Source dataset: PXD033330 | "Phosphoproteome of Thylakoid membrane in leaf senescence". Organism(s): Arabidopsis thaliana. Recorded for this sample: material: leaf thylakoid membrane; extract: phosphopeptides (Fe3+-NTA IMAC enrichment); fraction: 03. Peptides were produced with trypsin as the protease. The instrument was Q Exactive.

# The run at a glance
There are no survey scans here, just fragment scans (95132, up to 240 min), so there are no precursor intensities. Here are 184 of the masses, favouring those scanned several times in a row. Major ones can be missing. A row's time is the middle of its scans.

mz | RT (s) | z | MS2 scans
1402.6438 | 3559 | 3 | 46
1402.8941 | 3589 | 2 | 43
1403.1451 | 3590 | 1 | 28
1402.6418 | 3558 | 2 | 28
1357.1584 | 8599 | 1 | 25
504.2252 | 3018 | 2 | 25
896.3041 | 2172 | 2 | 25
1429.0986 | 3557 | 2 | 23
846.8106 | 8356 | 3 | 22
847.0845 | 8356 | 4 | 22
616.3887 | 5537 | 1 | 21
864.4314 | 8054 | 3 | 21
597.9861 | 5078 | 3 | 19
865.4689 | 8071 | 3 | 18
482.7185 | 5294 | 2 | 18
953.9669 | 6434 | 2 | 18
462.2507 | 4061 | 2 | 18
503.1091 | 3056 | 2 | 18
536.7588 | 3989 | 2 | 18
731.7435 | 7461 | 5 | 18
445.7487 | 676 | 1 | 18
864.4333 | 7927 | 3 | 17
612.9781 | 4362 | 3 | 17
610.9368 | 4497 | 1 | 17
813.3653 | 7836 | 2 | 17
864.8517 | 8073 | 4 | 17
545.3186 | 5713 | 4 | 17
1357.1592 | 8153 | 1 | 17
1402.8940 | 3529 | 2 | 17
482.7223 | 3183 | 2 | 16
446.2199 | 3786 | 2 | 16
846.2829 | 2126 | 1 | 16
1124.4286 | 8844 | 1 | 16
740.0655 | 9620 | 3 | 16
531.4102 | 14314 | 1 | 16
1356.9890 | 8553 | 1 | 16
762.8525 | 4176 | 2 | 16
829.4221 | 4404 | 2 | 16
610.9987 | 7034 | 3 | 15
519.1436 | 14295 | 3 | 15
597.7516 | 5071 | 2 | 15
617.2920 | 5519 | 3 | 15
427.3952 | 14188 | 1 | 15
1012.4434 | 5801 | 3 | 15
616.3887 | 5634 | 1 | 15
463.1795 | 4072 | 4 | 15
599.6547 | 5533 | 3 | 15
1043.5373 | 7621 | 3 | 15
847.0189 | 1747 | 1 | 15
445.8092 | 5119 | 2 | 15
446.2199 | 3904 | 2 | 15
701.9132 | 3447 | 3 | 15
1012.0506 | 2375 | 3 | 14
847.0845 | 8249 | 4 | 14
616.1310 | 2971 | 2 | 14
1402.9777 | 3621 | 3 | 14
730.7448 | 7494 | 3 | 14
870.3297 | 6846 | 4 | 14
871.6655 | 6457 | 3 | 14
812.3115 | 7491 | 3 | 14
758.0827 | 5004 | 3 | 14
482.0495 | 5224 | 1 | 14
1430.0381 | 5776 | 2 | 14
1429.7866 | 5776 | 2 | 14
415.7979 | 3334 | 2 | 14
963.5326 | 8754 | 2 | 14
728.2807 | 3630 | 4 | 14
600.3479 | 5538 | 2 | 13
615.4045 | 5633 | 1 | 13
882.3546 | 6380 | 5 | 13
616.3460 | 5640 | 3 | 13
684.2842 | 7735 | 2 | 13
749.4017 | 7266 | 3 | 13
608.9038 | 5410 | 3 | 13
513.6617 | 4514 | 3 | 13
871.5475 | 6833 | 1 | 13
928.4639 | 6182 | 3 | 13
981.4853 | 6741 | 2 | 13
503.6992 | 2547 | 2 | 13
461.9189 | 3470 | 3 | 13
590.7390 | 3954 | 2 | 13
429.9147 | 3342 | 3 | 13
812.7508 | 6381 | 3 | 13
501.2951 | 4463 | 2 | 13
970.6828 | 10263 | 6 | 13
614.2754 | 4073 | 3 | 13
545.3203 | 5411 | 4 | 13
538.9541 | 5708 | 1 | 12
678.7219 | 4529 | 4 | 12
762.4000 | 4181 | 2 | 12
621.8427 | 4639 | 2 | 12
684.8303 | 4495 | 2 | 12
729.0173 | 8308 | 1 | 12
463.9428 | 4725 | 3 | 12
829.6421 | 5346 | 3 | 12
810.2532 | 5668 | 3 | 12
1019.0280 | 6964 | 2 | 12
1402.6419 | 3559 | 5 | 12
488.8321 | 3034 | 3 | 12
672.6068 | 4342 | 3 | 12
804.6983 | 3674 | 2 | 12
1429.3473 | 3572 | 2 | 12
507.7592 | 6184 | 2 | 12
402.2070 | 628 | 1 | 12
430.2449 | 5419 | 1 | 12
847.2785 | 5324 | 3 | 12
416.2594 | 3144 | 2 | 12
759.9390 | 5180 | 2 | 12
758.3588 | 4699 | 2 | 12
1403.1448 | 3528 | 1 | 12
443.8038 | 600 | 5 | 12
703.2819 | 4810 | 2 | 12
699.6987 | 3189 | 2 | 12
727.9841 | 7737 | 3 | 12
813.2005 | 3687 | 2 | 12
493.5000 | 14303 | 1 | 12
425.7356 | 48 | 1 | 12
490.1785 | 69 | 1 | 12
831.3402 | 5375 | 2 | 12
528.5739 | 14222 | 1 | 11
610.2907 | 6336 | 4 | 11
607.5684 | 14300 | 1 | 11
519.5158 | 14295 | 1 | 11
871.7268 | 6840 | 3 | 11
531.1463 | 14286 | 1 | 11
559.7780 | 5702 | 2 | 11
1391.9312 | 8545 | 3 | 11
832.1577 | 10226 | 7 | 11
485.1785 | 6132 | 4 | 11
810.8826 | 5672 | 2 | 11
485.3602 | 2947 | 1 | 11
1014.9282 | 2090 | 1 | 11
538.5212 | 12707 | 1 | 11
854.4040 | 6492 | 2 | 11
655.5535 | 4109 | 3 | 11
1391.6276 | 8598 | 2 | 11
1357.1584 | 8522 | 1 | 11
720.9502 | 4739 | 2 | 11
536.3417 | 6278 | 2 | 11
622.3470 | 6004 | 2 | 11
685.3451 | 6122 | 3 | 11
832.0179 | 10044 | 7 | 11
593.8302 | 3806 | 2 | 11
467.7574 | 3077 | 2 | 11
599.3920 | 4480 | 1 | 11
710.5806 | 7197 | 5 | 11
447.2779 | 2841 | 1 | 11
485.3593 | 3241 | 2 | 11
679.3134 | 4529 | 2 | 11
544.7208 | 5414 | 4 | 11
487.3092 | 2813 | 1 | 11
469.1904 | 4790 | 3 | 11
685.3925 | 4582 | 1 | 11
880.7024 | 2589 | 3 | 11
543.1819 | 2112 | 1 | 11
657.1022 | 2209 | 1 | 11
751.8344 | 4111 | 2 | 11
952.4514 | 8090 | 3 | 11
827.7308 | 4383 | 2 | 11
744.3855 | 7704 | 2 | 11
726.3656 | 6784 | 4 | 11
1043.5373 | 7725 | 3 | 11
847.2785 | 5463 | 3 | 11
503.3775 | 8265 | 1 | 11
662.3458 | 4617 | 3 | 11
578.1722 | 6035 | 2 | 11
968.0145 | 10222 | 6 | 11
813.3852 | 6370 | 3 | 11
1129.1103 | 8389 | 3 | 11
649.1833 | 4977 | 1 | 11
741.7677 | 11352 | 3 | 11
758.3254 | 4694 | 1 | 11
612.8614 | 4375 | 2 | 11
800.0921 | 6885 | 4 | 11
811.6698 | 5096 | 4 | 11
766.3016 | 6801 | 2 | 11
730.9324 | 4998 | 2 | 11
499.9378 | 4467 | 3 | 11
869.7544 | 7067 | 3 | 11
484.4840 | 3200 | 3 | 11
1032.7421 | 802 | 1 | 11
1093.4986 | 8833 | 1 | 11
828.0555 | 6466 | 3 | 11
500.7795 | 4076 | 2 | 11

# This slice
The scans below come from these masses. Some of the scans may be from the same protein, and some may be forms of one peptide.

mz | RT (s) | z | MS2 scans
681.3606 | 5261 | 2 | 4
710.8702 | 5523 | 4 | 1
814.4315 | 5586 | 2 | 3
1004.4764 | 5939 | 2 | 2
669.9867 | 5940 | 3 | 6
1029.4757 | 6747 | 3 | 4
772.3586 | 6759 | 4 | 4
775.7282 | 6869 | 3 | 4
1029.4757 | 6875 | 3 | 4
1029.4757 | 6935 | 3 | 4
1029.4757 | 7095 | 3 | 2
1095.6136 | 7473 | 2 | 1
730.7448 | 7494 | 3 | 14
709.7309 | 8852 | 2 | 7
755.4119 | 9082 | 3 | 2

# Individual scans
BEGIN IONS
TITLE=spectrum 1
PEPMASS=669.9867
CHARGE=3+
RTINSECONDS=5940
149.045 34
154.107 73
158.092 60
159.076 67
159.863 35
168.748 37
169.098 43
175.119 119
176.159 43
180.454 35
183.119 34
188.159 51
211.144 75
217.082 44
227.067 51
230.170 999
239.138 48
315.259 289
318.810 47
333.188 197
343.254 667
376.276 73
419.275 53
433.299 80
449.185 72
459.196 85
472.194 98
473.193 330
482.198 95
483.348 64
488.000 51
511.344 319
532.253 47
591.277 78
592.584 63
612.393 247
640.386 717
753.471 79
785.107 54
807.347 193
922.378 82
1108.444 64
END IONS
Putative peptide: (tmt)-LPAEIM(ox)GEDSEEEGTR - 99%
Protein: Probable folate-biopterin transporter 5 (At5g25040, F4KIL8)
Ions assigned: 230.170: intact tag, 640.386: b4, 343.254: b1, 511.344: b3, 315.259: a1, 612.393: a4, 333.188: y3, 807.347: y7, 175.119: y1, 922.378: y8, 753.471: b5, 591.277: y5, 159.076: internal GT, 1108.444: y10, 483.348: a3, 158.092: y1-NH3, 217.082: internal SE, 169.098: internal PA

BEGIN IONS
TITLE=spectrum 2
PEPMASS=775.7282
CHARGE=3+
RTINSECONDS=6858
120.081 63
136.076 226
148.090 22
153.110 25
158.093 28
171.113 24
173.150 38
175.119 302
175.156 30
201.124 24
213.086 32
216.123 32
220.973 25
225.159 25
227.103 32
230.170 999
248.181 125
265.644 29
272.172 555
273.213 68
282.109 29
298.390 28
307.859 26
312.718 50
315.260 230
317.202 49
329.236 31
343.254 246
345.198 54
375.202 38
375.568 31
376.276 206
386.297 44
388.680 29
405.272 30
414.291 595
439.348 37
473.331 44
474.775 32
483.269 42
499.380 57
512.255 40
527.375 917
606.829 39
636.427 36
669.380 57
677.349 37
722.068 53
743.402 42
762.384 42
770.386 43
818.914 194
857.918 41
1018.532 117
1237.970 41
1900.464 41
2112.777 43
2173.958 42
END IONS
Putative peptide: (tmt)-IALPPPTYATQSM(ox)RNS(ph)PR - 75%; alternatively (tmt)-IALPPPTYATQS(ph)M(ox)RNSPR - 5%
The fragments leave the site open.
Protein: E3 ubiquitin-protein ligase RGLG5 (RGLG5, Q8LB88), if the peptide is right
Ions assigned (first sequence): 230.170: intact tag, 527.375: b3, 414.291: b2, 272.172: y2, 175.119: y1, 343.254: b1, 315.260: a1, 136.076: Y immonium, 499.380: a3, 386.297: a2, 158.093: y1-NH3

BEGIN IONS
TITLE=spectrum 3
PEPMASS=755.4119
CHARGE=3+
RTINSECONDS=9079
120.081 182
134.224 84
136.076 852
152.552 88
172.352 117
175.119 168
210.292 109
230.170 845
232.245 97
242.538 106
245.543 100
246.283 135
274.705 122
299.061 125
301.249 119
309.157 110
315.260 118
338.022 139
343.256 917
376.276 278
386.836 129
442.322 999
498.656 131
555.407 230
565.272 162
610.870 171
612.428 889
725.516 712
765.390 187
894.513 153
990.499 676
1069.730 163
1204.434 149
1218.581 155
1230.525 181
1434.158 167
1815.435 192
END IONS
Putative peptide: (tmt)-IVIGLYGDDVPQTVENFR - 99%
Protein: Photosynthetic NDH subunit of lumenal location 5, chloroplastic (PNSL5, Q9ASS6)
Ions assigned: 442.322: b2, 343.256: b1, 612.428: b4, 136.076: Y immonium, 230.170: intact tag, 725.516: b5, 990.499: y8, 555.407: b3, 765.390: y6, 120.081: F immonium, 175.119: y1, 565.272: y4, 315.260: a1

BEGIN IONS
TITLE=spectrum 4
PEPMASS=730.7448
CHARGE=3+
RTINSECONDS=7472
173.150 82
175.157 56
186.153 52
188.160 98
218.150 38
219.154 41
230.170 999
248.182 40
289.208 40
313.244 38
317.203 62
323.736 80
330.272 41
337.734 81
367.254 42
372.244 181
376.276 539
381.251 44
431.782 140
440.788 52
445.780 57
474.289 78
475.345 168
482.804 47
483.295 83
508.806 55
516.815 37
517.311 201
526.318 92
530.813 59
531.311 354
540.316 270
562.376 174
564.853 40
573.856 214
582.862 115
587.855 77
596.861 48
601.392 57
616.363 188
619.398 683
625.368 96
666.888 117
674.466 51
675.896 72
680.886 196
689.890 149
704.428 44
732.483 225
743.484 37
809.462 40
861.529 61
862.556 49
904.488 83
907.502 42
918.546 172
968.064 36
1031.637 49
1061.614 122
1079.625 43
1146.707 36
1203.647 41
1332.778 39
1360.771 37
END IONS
Putative peptide: (tmt)-SK(tmt)S(ph)FGNLGEIGSVK(tmt) - 99%
Protein: Protein OXIDATIVE STRESS 3 LIKE 4 (O3L4, Q8L9W8)
Ions assigned: 230.170: intact tag, 619.398: y4, 376.276: y1, 531.311: b6-H3PO4^2, 732.483: y5, 680.886: b9-H3PO4^2, 616.363: b8-H3PO4^2, 372.244: b3-H3PO4^2, 562.376: y3, 918.546: y7, 475.345: y2, 1061.614: b6-H3PO4, 337.734: b2^2, 474.289: b5-H3PO4^2, 587.855: b7-H3PO4^2, 317.203: b1, 861.529: y6, 445.780: b4-H3PO4^2, 601.392: y4-H2O, 674.466: b2, 1031.637: y8, 289.208: a1, 809.462: b12-H3PO4^2, 1360.771: b9-H3PO4, 743.484: b3-H3PO4

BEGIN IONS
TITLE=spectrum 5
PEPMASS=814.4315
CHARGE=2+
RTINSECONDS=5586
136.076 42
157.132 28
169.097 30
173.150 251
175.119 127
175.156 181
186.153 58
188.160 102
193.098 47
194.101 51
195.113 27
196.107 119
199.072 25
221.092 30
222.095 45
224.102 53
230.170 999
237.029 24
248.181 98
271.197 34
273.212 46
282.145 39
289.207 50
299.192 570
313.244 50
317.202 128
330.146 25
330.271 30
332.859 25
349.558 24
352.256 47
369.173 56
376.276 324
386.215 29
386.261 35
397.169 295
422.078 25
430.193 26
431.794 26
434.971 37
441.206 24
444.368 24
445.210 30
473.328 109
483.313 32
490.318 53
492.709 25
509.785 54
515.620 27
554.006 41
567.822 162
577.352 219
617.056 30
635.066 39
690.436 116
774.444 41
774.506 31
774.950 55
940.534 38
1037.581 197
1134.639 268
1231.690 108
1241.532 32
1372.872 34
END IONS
Putative peptide: (tmt)-S(ph)PPPSYLSNK(tmt) - 99%
Protein: Phospholipase-like protein (PEARLI 4) family protein (At4g38550, A0A1P8B5D8)
Ions assigned: 230.170: intact tag, 376.276: y1, 397.169: b1, 1134.639: y8, 577.352: y3, 1037.581: y7, 567.822: y8^2, 690.436: y4, 1231.690: y9, 369.173: a1, 490.318: y2, 136.076: Y immonium, 282.145: internal PPS, 940.534: y6, 445.210: internal PPSY

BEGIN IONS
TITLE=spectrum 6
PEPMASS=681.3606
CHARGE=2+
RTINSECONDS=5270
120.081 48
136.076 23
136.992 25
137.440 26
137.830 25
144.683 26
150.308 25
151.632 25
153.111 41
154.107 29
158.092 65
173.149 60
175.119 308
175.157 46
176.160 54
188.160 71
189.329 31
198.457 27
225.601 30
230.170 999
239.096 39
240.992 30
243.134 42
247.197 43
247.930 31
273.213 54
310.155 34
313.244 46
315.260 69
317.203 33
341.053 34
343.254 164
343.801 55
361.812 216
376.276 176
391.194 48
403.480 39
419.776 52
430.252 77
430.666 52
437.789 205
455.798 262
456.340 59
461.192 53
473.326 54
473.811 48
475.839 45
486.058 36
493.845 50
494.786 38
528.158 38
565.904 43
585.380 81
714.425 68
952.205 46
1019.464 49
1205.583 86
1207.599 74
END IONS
Putative peptide: (tmt)-LIEEQETDR - 99%
Protein: Photosynthetic NDH subunit of lumenal location 5, chloroplastic (PNSL5, Q9ASS6)
Ions assigned: 230.170: intact tag, 175.119: y1, 343.254: b1, 585.380: b3, 315.260: a1, 714.425: b4, 158.092: y1-NH3, 456.340: b2, 1019.464: y8, 391.194: y3

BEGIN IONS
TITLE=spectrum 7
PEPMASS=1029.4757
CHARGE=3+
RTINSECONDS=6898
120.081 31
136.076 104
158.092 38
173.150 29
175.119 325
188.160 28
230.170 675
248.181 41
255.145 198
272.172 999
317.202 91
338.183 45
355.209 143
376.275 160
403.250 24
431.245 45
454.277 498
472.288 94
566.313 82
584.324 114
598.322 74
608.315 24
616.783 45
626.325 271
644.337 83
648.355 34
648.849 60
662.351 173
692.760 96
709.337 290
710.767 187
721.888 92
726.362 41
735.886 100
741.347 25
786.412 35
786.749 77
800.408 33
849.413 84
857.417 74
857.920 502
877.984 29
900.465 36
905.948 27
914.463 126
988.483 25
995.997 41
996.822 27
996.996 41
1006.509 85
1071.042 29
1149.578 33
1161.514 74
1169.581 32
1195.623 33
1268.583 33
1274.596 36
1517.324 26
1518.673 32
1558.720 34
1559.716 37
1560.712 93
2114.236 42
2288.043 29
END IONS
Putative peptide: (tmt)-SNYDK(tmt)EQFEDLYEQDGDVT(ph)PR - 99%
Protein: Phospholipase-like protein (PEARLI 4) family protein (At4g38550, A0A1P8B5D8)
Ions assigned: 272.172: y2, 230.170: intact tag, 857.920: b10^2, 454.277: y4-H3PO4, 175.119: y1, 709.337: b4, 626.325: y6-H3PO4, 255.145: y2-NH3, 662.351: b7^2, 355.209: y3-H3PO4, 914.463: b11^2, 136.076: Y immonium, 735.886: b8^2, 317.202: b1, 849.413: b10-NH3^2, 566.313: a3, 598.322: b6^2, 1161.514: y10-H3PO4, 431.245: b2, 995.997: b12^2, 158.092: y1-NH3, 1274.596: y11-H3PO4, 800.408: b9^2, 1518.673: y13-H3PO4, 120.081: F immonium, 996.822: parent-H3PO4^3, 905.948: b11-NH3^2, 741.347: y7-H3PO4, 403.250: a2

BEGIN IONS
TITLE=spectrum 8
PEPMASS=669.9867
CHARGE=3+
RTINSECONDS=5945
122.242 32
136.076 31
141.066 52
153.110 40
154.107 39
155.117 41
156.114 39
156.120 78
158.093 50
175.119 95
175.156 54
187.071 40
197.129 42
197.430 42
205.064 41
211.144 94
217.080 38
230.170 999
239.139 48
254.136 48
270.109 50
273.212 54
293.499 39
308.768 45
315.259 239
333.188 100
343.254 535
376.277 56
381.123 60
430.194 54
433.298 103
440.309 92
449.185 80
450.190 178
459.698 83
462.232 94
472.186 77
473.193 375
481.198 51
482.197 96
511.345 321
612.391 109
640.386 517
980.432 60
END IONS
Same precursor as scan 1 and at about the same time. The peaks in common include scan 1's b1, b3, b4, y1 and y3.
Putative peptide: (tmt)-LPAEIM(ox)GEDSEEEGTR - 90%
Protein: Probable folate-biopterin transporter 5 (At5g25040, F4KIL8)
Ions assigned: 230.170: intact tag, 343.254: b1, 640.386: b4, 511.345: b3, 315.259: a1, 612.391: a4, 333.188: y3, 175.119: y1, 462.232: y4, 440.309: b2, 158.093: y1-NH3

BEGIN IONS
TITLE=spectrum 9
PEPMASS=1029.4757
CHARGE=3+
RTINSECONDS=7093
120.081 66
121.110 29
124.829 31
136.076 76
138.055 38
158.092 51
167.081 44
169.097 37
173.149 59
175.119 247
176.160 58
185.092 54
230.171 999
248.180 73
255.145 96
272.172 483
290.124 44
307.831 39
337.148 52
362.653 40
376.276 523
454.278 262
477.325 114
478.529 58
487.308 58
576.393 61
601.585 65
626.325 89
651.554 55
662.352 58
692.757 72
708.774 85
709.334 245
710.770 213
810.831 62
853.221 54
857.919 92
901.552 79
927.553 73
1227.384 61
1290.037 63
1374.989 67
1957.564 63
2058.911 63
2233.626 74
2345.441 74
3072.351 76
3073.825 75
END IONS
Same precursor as scan 7, but 3 min later. Shared peaks include that scan's b4, b7^2, b10^2, y1 and y2.
Putative peptide: (tmt)-SNYDK(tmt)EQFEDLYEQDGDVT(ph)PR - 90%
Protein: Phospholipase-like protein (PEARLI 4) family protein (At4g38550, A0A1P8B5D8)
Ions assigned: 230.171: intact tag, 272.172: y2, 454.278: y4-H3PO4, 175.119: y1, 709.334: b4, 255.145: y2-NH3, 857.919: b10^2, 626.325: y6-H3PO4, 136.076: Y immonium, 120.081: F immonium, 662.352: b7^2, 158.092: y1-NH3, 362.653: y6^2

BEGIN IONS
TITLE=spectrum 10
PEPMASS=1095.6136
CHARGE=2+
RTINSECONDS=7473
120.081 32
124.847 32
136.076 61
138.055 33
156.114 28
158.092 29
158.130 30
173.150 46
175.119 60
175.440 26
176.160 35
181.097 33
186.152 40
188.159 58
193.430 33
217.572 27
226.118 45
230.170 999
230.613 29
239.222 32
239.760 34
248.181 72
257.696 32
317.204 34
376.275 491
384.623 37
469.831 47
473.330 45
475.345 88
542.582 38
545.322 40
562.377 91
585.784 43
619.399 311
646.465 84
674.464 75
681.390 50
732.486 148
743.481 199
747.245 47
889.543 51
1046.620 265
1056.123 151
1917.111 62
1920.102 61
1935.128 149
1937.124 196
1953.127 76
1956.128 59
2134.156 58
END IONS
Same neutral mass as scan 4, in a different charge state and at about the same time. Recurring here: scan 4's b1, b2, y1, y2, y3, y4 and y5.
Putative peptide: (tmt)-SK(tmt)S(ph)FGNLGEIGSVK(tmt) - 99%
Protein: Protein OXIDATIVE STRESS 3 LIKE 4 (O3L4, Q8L9W8)
Ions assigned: 230.170: intact tag, 376.275: y1, 619.399: y4, 1046.620: parent-H3PO4^2, 743.481: b3-H3PO4, 732.486: y5, 562.377: y3, 475.345: y2, 646.465: a2, 674.464: b2, 317.204: b1, 120.081: F immonium

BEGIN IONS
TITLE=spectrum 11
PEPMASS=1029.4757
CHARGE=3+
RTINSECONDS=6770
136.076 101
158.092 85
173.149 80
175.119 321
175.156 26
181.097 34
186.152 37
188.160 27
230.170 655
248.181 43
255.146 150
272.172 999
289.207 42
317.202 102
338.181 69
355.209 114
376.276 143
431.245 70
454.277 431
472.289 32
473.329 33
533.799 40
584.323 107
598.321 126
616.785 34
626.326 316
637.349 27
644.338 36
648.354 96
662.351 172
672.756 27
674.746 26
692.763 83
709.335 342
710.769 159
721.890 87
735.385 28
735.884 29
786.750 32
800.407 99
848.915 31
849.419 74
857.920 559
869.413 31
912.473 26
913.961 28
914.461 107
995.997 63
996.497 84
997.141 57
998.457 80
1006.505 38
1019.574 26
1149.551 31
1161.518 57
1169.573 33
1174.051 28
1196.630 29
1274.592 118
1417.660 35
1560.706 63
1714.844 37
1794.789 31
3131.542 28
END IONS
The same precursor as scan 7, but 2 min earlier. The peaks in common include scan 7's b7^2, b8^2, b9^2, b10^2, b11^2, b12^2, y1 and y2.
Putative peptide: (tmt)-SNYDK(tmt)EQFEDLYEQDGDVT(ph)PR - 99%
Protein: Phospholipase-like protein (PEARLI 4) family protein (At4g38550, A0A1P8B5D8)
Ions assigned: 272.172: y2, 230.170: intact tag, 857.920: b10^2, 454.277: y4-H3PO4, 709.335: b4, 175.119: y1, 626.326: y6-H3PO4, 662.351: b7^2, 255.146: y2-NH3, 598.321: b6^2, 1274.592: y11-H3PO4, 355.209: y3-H3PO4, 914.461: b11^2, 317.202: b1, 136.076: Y immonium, 800.407: b9^2, 158.092: y1-NH3, 996.497: b12^2 isotope, 998.457: y9-H3PO4, 431.245: b2, 995.997: b12^2, 1161.518: y10-H3PO4, 289.207: a1, 533.799: b5^2, 1714.844: b10, 848.915: b10-H2O^2, 869.413: y8-H3PO4, 735.884: b8^2

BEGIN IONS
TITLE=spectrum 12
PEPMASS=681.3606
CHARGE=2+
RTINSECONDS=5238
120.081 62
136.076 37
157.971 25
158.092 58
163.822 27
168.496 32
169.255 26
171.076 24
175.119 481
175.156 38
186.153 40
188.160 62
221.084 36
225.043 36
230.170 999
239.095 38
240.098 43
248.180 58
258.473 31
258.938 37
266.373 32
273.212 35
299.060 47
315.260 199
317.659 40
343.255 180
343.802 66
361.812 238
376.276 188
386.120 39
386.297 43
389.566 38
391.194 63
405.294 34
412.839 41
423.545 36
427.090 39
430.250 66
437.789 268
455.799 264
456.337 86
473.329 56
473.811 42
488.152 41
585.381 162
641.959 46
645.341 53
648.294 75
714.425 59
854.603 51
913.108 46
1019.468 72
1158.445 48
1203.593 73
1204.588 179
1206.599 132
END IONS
Same precursor as scan 6. The peaks in common include that scan's b1, b2, b3, b4, y1, y3 and y8.
Putative peptide: (tmt)-LIEEQETDR - 99%
Protein: Photosynthetic NDH subunit of lumenal location 5, chloroplastic (PNSL5, Q9ASS6)
Ions assigned: 230.170: intact tag, 175.119: y1, 315.260: a1, 343.255: b1, 585.381: b3, 456.337: b2, 648.294: y5, 1019.468: y8, 391.194: y3, 714.425: b4, 158.092: y1-NH3

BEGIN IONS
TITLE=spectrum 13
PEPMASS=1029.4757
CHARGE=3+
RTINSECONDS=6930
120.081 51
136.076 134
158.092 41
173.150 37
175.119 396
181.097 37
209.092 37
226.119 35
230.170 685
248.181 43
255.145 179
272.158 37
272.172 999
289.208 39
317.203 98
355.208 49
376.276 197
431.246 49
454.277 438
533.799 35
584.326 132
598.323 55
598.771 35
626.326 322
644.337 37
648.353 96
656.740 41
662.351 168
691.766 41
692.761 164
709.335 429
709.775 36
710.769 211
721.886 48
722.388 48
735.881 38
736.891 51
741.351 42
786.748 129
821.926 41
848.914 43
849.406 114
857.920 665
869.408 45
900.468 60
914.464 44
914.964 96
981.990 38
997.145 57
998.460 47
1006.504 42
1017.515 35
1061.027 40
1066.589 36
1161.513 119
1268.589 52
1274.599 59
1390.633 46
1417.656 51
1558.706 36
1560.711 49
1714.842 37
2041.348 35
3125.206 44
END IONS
The same precursor as scan 7. Shared peaks include that scan's b4, b6^2, b7^2, b8^2, b10^2, b11^2, y1 and y2.
Putative peptide: (tmt)-SNYDK(tmt)EQFEDLYEQDGDVT(ph)PR - 99%
Protein: Phospholipase-like protein (PEARLI 4) family protein (At4g38550, A0A1P8B5D8)
Ions assigned: 272.172: y2, 230.170: intact tag, 857.920: b10^2, 454.277: y4-H3PO4, 709.335: b4, 175.119: y1, 626.326: y6-H3PO4, 255.145: y2-NH3, 662.351: b7^2, 136.076: Y immonium, 1161.513: y10-H3PO4, 849.406: b10-NH3^2, 317.203: b1, 914.964: b11^2 isotope, 1274.599: y11-H3PO4, 598.323: b6^2, 120.081: F immonium, 355.208: y3-H3PO4, 431.246: b2, 998.460: y9-H3PO4, 869.408: y8-H3PO4, 914.464: b11^2, 848.914: b10-H2O^2, 741.351: y7-H3PO4, 158.092: y1-NH3, 289.208: a1, 735.881: b8^2, 1714.842: b10, 1066.589: b5, 533.799: b5^2

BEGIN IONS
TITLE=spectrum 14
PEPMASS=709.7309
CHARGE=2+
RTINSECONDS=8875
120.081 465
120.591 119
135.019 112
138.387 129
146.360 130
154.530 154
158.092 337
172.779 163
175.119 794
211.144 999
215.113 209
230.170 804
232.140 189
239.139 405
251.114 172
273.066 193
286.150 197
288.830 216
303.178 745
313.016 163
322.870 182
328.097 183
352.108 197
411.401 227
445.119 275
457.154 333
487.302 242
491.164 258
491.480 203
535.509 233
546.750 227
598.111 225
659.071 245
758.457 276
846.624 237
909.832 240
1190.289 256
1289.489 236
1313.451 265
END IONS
Putative peptide: not identified

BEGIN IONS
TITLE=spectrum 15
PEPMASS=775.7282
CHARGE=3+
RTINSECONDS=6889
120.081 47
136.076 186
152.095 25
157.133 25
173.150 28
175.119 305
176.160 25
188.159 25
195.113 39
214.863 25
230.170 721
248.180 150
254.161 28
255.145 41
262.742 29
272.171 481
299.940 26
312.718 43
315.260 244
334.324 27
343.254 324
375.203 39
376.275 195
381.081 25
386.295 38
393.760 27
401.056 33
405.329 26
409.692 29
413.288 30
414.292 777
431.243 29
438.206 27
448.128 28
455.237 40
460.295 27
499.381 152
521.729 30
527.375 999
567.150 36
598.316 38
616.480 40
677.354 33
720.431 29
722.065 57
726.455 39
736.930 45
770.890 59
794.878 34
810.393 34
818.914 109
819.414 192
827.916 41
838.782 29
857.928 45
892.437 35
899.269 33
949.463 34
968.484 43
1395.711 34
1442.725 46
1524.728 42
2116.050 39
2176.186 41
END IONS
Putative peptide: (tmt)-IALPPPTYATQSM(ox)RNS(ph)PR - 85%
Protein: E3 ubiquitin-protein ligase RGLG5 (RGLG5, Q8LB88)
Ions assigned: 527.375: b3, 414.292: b2, 230.170: intact tag, 272.171: y2, 343.254: b1, 175.119: y1, 315.260: a1, 136.076: Y immonium, 499.381: a3, 255.145: y2-NH3, 455.237: y4-H3PO4, 195.113: internal PP, 386.295: a2, 254.161: y2-H2O

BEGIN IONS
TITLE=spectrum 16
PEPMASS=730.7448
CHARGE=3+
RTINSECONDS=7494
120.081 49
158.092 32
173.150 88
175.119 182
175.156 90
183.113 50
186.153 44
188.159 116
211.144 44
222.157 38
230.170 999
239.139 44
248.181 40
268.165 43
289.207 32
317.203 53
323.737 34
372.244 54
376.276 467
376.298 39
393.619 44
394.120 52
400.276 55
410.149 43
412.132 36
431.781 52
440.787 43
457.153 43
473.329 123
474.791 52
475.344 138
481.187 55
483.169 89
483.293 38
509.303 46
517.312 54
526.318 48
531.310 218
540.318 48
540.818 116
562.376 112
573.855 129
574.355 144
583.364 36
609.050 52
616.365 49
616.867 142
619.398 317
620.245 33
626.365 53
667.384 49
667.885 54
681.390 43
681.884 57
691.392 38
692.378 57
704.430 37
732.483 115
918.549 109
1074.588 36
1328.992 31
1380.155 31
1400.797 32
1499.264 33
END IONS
The same precursor as scan 4 and at about the same time. The peaks in common include that scan's b1, y1, y2, y3, y4, y5 and y7.
Putative peptide: (tmt)-SK(tmt)S(ph)FGNLGEIGSVK(tmt) - 95%
Protein: Protein OXIDATIVE STRESS 3 LIKE 4 (O3L4, Q8L9W8)
Ions assigned: 230.170: intact tag, 376.276: y1, 619.398: y4, 531.310: b6-H3PO4^2, 475.344: y2, 732.483: y5, 562.376: y3, 918.549: y7, 372.244: b3-H3PO4^2, 317.203: b1, 120.081: F immonium, 616.365: b8-H3PO4^2, 289.207: a1

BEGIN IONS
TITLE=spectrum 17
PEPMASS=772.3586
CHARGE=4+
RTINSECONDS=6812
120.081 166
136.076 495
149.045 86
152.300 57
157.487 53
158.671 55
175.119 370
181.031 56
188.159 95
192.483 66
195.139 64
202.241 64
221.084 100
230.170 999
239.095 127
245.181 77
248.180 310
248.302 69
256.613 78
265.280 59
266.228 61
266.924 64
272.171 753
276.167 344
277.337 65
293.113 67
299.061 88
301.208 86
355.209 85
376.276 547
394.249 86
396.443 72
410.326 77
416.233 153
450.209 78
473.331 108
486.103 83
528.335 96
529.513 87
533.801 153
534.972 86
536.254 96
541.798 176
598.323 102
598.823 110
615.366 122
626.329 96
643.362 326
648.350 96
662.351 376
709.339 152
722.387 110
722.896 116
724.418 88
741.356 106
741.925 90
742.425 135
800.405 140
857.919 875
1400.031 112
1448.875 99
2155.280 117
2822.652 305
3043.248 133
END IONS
The same neutral mass as scan 7, in a different charge state. The peaks in common include that scan's b4, b6^2, b7^2, b9^2, b10^2, y1 and y2.
Putative peptide: (tmt)-SNYDK(tmt)EQFEDLYEQDGDVT(ph)PR - 98%
Protein: Phospholipase-like protein (PEARLI 4) family protein (At4g38550, A0A1P8B5D8)
Ions assigned: 230.170: intact tag, 857.919: b10^2, 272.171: y2, 136.076: Y immonium, 662.351: b7^2, 175.119: y1, 120.081: F immonium, 533.801: b5^2, 709.339: b4, 800.405: b9^2, 615.366: internal K(tmt)EQ, 598.823: b6^2 isotope, 741.356: y7-H3PO4, 598.323: b6^2, 626.329: y6-H3PO4, 355.209: y3-H3PO4

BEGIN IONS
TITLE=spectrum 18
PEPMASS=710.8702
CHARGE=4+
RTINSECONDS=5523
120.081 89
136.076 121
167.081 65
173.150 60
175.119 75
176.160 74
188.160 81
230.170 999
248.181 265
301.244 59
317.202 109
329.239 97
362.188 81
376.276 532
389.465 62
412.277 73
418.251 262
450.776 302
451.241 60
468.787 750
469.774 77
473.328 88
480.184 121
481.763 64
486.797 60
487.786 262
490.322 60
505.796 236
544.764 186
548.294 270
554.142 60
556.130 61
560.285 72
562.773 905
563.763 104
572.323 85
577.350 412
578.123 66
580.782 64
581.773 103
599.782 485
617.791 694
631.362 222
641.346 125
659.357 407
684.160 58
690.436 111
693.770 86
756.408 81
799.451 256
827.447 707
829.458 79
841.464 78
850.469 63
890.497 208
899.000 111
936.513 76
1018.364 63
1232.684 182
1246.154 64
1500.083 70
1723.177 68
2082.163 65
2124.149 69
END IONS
Compared with scan 5, this peptide measures about 1212.60 Da heavier. Recurring here: scan 5's y1, y2, y3 and y4.
Putative peptide: (tmt)-STPGSPAHPPGARS(ph)PPPSYLSNK(tmt) - 70%; alternatively (tmt)-STPGSPAHPPGARSPPPS(ph)YLSNK(tmt) - 20%; alternatively (tmt)-STPGSPAHPPGARSPPPSY(ph)LSNK(tmt) - 5%
The fragments leave the site open.
Protein: Phospholipase-like protein (PEARLI 4) family protein (At4g38550, A0A1P8B5D8)
Ions assigned (first sequence): 230.170: intact tag, 827.447: b7, 376.276: y1, 577.350: y3, 659.357: b5, 418.251: b2, 799.451: a7, 631.362: a5, 641.346: b5-H2O, 136.076: Y immonium, 690.436: y4, 317.202: b1, 572.323: b4, 756.408: b6, 841.464: y14-H3PO4^2, 490.322: y2

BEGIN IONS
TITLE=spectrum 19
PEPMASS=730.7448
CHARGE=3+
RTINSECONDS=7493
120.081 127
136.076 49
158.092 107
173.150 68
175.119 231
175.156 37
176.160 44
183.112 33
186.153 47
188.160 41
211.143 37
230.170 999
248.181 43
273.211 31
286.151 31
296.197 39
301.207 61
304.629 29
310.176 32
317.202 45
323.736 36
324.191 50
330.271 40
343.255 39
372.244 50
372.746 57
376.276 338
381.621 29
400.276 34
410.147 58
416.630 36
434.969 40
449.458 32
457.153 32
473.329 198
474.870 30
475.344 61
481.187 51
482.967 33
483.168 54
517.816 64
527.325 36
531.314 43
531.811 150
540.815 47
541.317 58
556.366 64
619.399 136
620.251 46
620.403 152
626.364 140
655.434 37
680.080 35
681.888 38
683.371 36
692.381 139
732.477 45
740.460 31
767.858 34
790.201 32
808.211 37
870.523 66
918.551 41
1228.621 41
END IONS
The same precursor as scan 4 and at about the same time. Shared peaks include scan 4's b1, y1, y2, y4, y5 and y7.
Putative peptide: (tmt)-SK(tmt)S(ph)FGNLGEIGSVK(tmt) - 95%
Protein: Protein OXIDATIVE STRESS 3 LIKE 4 (O3L4, Q8L9W8)
Ions assigned: 230.170: intact tag, 376.276: y1, 619.399: y4, 120.081: F immonium, 475.344: y2, 372.244: b3-H3PO4^2, 317.202: b1, 732.477: y5, 531.314: b6-H3PO4^2, 918.551: y7

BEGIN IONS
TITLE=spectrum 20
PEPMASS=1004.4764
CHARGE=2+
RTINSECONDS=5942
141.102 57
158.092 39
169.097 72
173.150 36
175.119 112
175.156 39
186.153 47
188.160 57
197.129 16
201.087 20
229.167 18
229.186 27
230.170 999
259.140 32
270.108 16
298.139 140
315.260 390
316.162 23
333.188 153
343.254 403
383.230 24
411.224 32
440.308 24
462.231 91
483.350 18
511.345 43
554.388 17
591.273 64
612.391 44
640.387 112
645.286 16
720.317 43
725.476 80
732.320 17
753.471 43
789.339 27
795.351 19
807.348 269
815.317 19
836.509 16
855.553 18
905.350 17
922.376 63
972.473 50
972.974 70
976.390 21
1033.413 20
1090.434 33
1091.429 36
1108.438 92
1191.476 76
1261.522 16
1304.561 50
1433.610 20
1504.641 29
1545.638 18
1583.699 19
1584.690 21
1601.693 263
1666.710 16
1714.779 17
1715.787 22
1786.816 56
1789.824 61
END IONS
Same neutral mass as scan 1, at another charge and at about the same time. Recurring here: scan 1's b4, b5, y1, y3, y5, y7, y8 and y10.
Putative peptide: (tmt)-LPAEIM(ox)GEDSEEEGTR - 99%
Protein: Probable folate-biopterin transporter 5 (At5g25040, F4KIL8)
Ions assigned: 230.170: intact tag, 343.254: b1, 315.260: a1, 807.348: y7, 1601.693: y15-CH4SO, 333.188: y3, 298.139: internal PAE, 175.119: y1, 640.387: b4, 1108.438: y10, 462.231: y4, 725.476: a5, 1191.476: y11-CH4SO, 169.097: internal PA, 972.974: parent-CH4SO^2 isotope, 591.273: y5, 922.376: y8, 141.102: internal PA-CO, 972.473: parent-CH4SO^2, 1304.561: y12-CH4SO, 612.391: a4, 753.471: b5, 511.345: b3, 720.317: y6, 158.092: y1-NH3, 1091.429: y10-H2O isotope, 1090.434: y10-H2O, 411.224: internal PAEI, 259.140: y2-NH3, 1504.641: y14-CH4SO, 789.339: y7-H2O, 440.308: b2, 316.162: y3-NH3, 1715.787: b14-H2O isotope, 1433.610: y13-CH4SO, 201.087: internal AE, 1033.413: y9-H2O, 483.350: a3, 1714.779: b14-H2O, 905.350: y8-NH3, 836.509: b6-CH4SO

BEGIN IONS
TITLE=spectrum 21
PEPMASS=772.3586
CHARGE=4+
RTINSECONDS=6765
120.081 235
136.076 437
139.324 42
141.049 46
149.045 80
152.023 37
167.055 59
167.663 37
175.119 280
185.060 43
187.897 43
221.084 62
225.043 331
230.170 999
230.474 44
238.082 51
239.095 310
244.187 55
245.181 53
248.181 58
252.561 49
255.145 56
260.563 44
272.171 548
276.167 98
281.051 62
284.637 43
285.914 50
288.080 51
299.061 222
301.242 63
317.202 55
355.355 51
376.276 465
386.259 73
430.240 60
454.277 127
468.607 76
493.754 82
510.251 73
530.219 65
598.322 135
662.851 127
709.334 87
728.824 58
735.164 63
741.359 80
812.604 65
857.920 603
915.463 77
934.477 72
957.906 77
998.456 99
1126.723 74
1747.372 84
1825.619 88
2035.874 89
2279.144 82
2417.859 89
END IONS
Same precursor as scan 17. Recurring here: scan 17's b4, b6^2, b10^2, y1 and y2.
Putative peptide: (tmt)-SNYDK(tmt)EQFEDLYEQDGDVT(ph)PR - 90%
Protein: Phospholipase-like protein (PEARLI 4) family protein (At4g38550, A0A1P8B5D8)
Ions assigned: 230.170: intact tag, 857.920: b10^2, 272.171: y2, 136.076: Y immonium, 175.119: y1, 120.081: F immonium, 598.322: b6^2, 454.277: y4-H3PO4, 998.456: y9-H3PO4, 709.334: b4, 741.359: y7-H3PO4, 255.145: y2-NH3, 317.202: b1, 288.080: internal DGD

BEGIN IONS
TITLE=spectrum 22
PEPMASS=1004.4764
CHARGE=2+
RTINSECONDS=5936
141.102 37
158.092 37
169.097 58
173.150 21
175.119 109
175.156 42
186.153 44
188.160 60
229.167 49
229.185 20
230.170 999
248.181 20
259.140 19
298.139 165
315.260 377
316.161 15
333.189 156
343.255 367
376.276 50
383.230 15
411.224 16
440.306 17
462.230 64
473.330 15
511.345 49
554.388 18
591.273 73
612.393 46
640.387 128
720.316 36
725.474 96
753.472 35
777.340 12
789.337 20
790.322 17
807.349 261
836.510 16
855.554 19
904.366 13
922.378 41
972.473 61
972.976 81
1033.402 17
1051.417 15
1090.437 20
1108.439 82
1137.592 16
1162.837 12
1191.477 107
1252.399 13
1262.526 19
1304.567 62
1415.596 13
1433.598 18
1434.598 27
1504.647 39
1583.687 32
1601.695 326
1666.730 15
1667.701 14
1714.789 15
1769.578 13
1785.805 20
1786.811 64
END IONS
Same precursor as scan 20 and at about the same time. The peaks in common include scan 20's y1, y3, y4, y5, y6, y7, y8 and y10.
Putative peptide: (tmt)-LPAEIM(ox)GEDSEEEGTR - 99%
Protein: Probable folate-biopterin transporter 5 (At5g25040, F4KIL8)
Ions assigned: 230.170: intact tag, 315.260: a1, 343.255: b1, 1601.695: y15-CH4SO, 807.349: y7, 298.139: internal PAE, 333.189: y3, 640.387: b4, 175.119: y1, 1191.477: y11-CH4SO, 725.474: a5, 1108.439: y10, 972.976: parent-CH4SO^2 isotope, 591.273: y5, 462.230: y4, 1304.567: y12-CH4SO, 972.473: parent-CH4SO^2, 169.097: internal PA, 511.345: b3, 612.393: a4, 922.378: y8, 1504.647: y14-CH4SO, 158.092: y1-NH3, 141.102: internal PA-CO, 720.316: y6, 753.472: b5, 1434.598: y13-CH4SO isotope, 1090.437: y10-H2O, 789.337: y7-H2O, 259.140: y2-NH3, 1433.598: y13-CH4SO, 440.306: b2, 1033.402: y9-H2O, 790.322: y7-NH3, 836.510: b6-CH4SO, 411.224: internal PAEI, 316.161: y3-NH3, 1051.417: y9, 904.366: y8-H2O

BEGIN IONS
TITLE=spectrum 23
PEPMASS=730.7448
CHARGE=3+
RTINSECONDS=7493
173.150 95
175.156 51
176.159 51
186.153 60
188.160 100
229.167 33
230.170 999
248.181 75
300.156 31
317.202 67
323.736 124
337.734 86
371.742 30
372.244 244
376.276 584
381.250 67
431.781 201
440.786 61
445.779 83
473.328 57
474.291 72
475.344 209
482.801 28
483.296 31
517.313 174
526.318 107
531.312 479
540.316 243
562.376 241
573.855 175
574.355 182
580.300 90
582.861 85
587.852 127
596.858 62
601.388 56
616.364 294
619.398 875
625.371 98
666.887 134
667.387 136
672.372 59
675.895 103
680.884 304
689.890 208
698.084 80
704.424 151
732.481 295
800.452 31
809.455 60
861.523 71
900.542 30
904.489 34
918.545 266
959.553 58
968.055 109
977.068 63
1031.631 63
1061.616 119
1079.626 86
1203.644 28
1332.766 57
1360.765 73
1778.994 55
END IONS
The same precursor as scan 4 and at about the same time. Shared peaks include that scan's y1, y2, y3, y4, y5, y6, y7 and y8.
Putative peptide: (tmt)-SK(tmt)S(ph)FGNLGEIGSVK(tmt) - 98%
Protein: Protein OXIDATIVE STRESS 3 LIKE 4 (O3L4, Q8L9W8)
Ions assigned: 230.170: intact tag, 619.398: y4, 376.276: y1, 531.312: b6-H3PO4^2, 680.884: b9-H3PO4^2, 732.481: y5, 616.364: b8-H3PO4^2, 918.545: y7, 372.244: b3-H3PO4^2, 562.376: y3, 475.344: y2, 587.852: b7-H3PO4^2, 1061.616: b6-H3PO4, 580.300: b6^2, 337.734: b2^2, 445.779: b4-H3PO4^2, 698.084: parent-H3PO4^3, 1360.765: b9-H3PO4, 474.291: b5-H3PO4^2, 861.523: y6, 317.202: b1, 1031.631: y8, 809.455: b12-H3PO4^2, 601.388: y4-H2O, 300.156: internal LGE, 900.542: y7-H2O

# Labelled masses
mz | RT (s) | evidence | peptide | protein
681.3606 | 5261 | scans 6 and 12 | (tmt)-LIEEQETDR | PNSL5
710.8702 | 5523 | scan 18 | (tmt)-STPGSPAHPPGARS(ph)PPPSYLSNK(tmt) (site uncertain) | Phospholipase-like protein (PEARLI 4) family protein (A0A1P8B5D8)
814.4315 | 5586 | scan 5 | (tmt)-S(ph)PPPSYLSNK(tmt) | Phospholipase-like protein (PEARLI 4) family protein (A0A1P8B5D8)
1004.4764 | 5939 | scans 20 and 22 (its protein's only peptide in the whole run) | (tmt)-LPAEIM(ox)GEDSEEEGTR | At5g25040 (rests on one peptide)
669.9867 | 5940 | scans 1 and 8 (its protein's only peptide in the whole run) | (tmt)-LPAEIM(ox)GEDSEEEGTR | At5g25040 (rests on one peptide)
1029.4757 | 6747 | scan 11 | (tmt)-SNYDK(tmt)EQFEDLYEQDGDVT(ph)PR | Phospholipase-like protein (PEARLI 4) family protein (A0A1P8B5D8)
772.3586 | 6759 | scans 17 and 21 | (tmt)-SNYDK(tmt)EQFEDLYEQDGDVT(ph)PR | Phospholipase-like protein (PEARLI 4) family protein (A0A1P8B5D8)
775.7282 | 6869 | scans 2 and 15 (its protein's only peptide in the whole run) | (tmt)-IALPPPTYATQSM(ox)RNS(ph)PR | RGLG5 (rests on one peptide)
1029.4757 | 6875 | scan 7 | (tmt)-SNYDK(tmt)EQFEDLYEQDGDVT(ph)PR | Phospholipase-like protein (PEARLI 4) family protein (A0A1P8B5D8)
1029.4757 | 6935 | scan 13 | (tmt)-SNYDK(tmt)EQFEDLYEQDGDVT(ph)PR | Phospholipase-like protein (PEARLI 4) family protein (A0A1P8B5D8)
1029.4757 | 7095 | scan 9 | (tmt)-SNYDK(tmt)EQFEDLYEQDGDVT(ph)PR | Phospholipase-like protein (PEARLI 4) family protein (A0A1P8B5D8)
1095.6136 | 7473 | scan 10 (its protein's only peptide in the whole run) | (tmt)-SK(tmt)S(ph)FGNLGEIGSVK(tmt) | O3L4 (rests on one peptide)
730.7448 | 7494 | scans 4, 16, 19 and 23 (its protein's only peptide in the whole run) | (tmt)-SK(tmt)S(ph)FGNLGEIGSVK(tmt) | O3L4 (rests on one peptide)
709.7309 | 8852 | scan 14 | unknown | -
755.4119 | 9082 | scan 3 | (tmt)-IVIGLYGDDVPQTVENFR | PNSL5

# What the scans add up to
- Scans 3, 6 and 12: 2 peptides of Photosynthetic NDH subunit of lumenal location 5, chloroplastic (PNSL5, Q9ASS6). These scans cover residues 109-126 and 230-238 of its 259 residues.
- Scans 5, 7, 9, 11, 13, 17, 18 and 21: 3 peptides of Phospholipase-like protein (PEARLI 4) family protein (At4g38550, A0A1P8B5D8). These scans cover residues 28-50 and 214-234 of its 649 residues.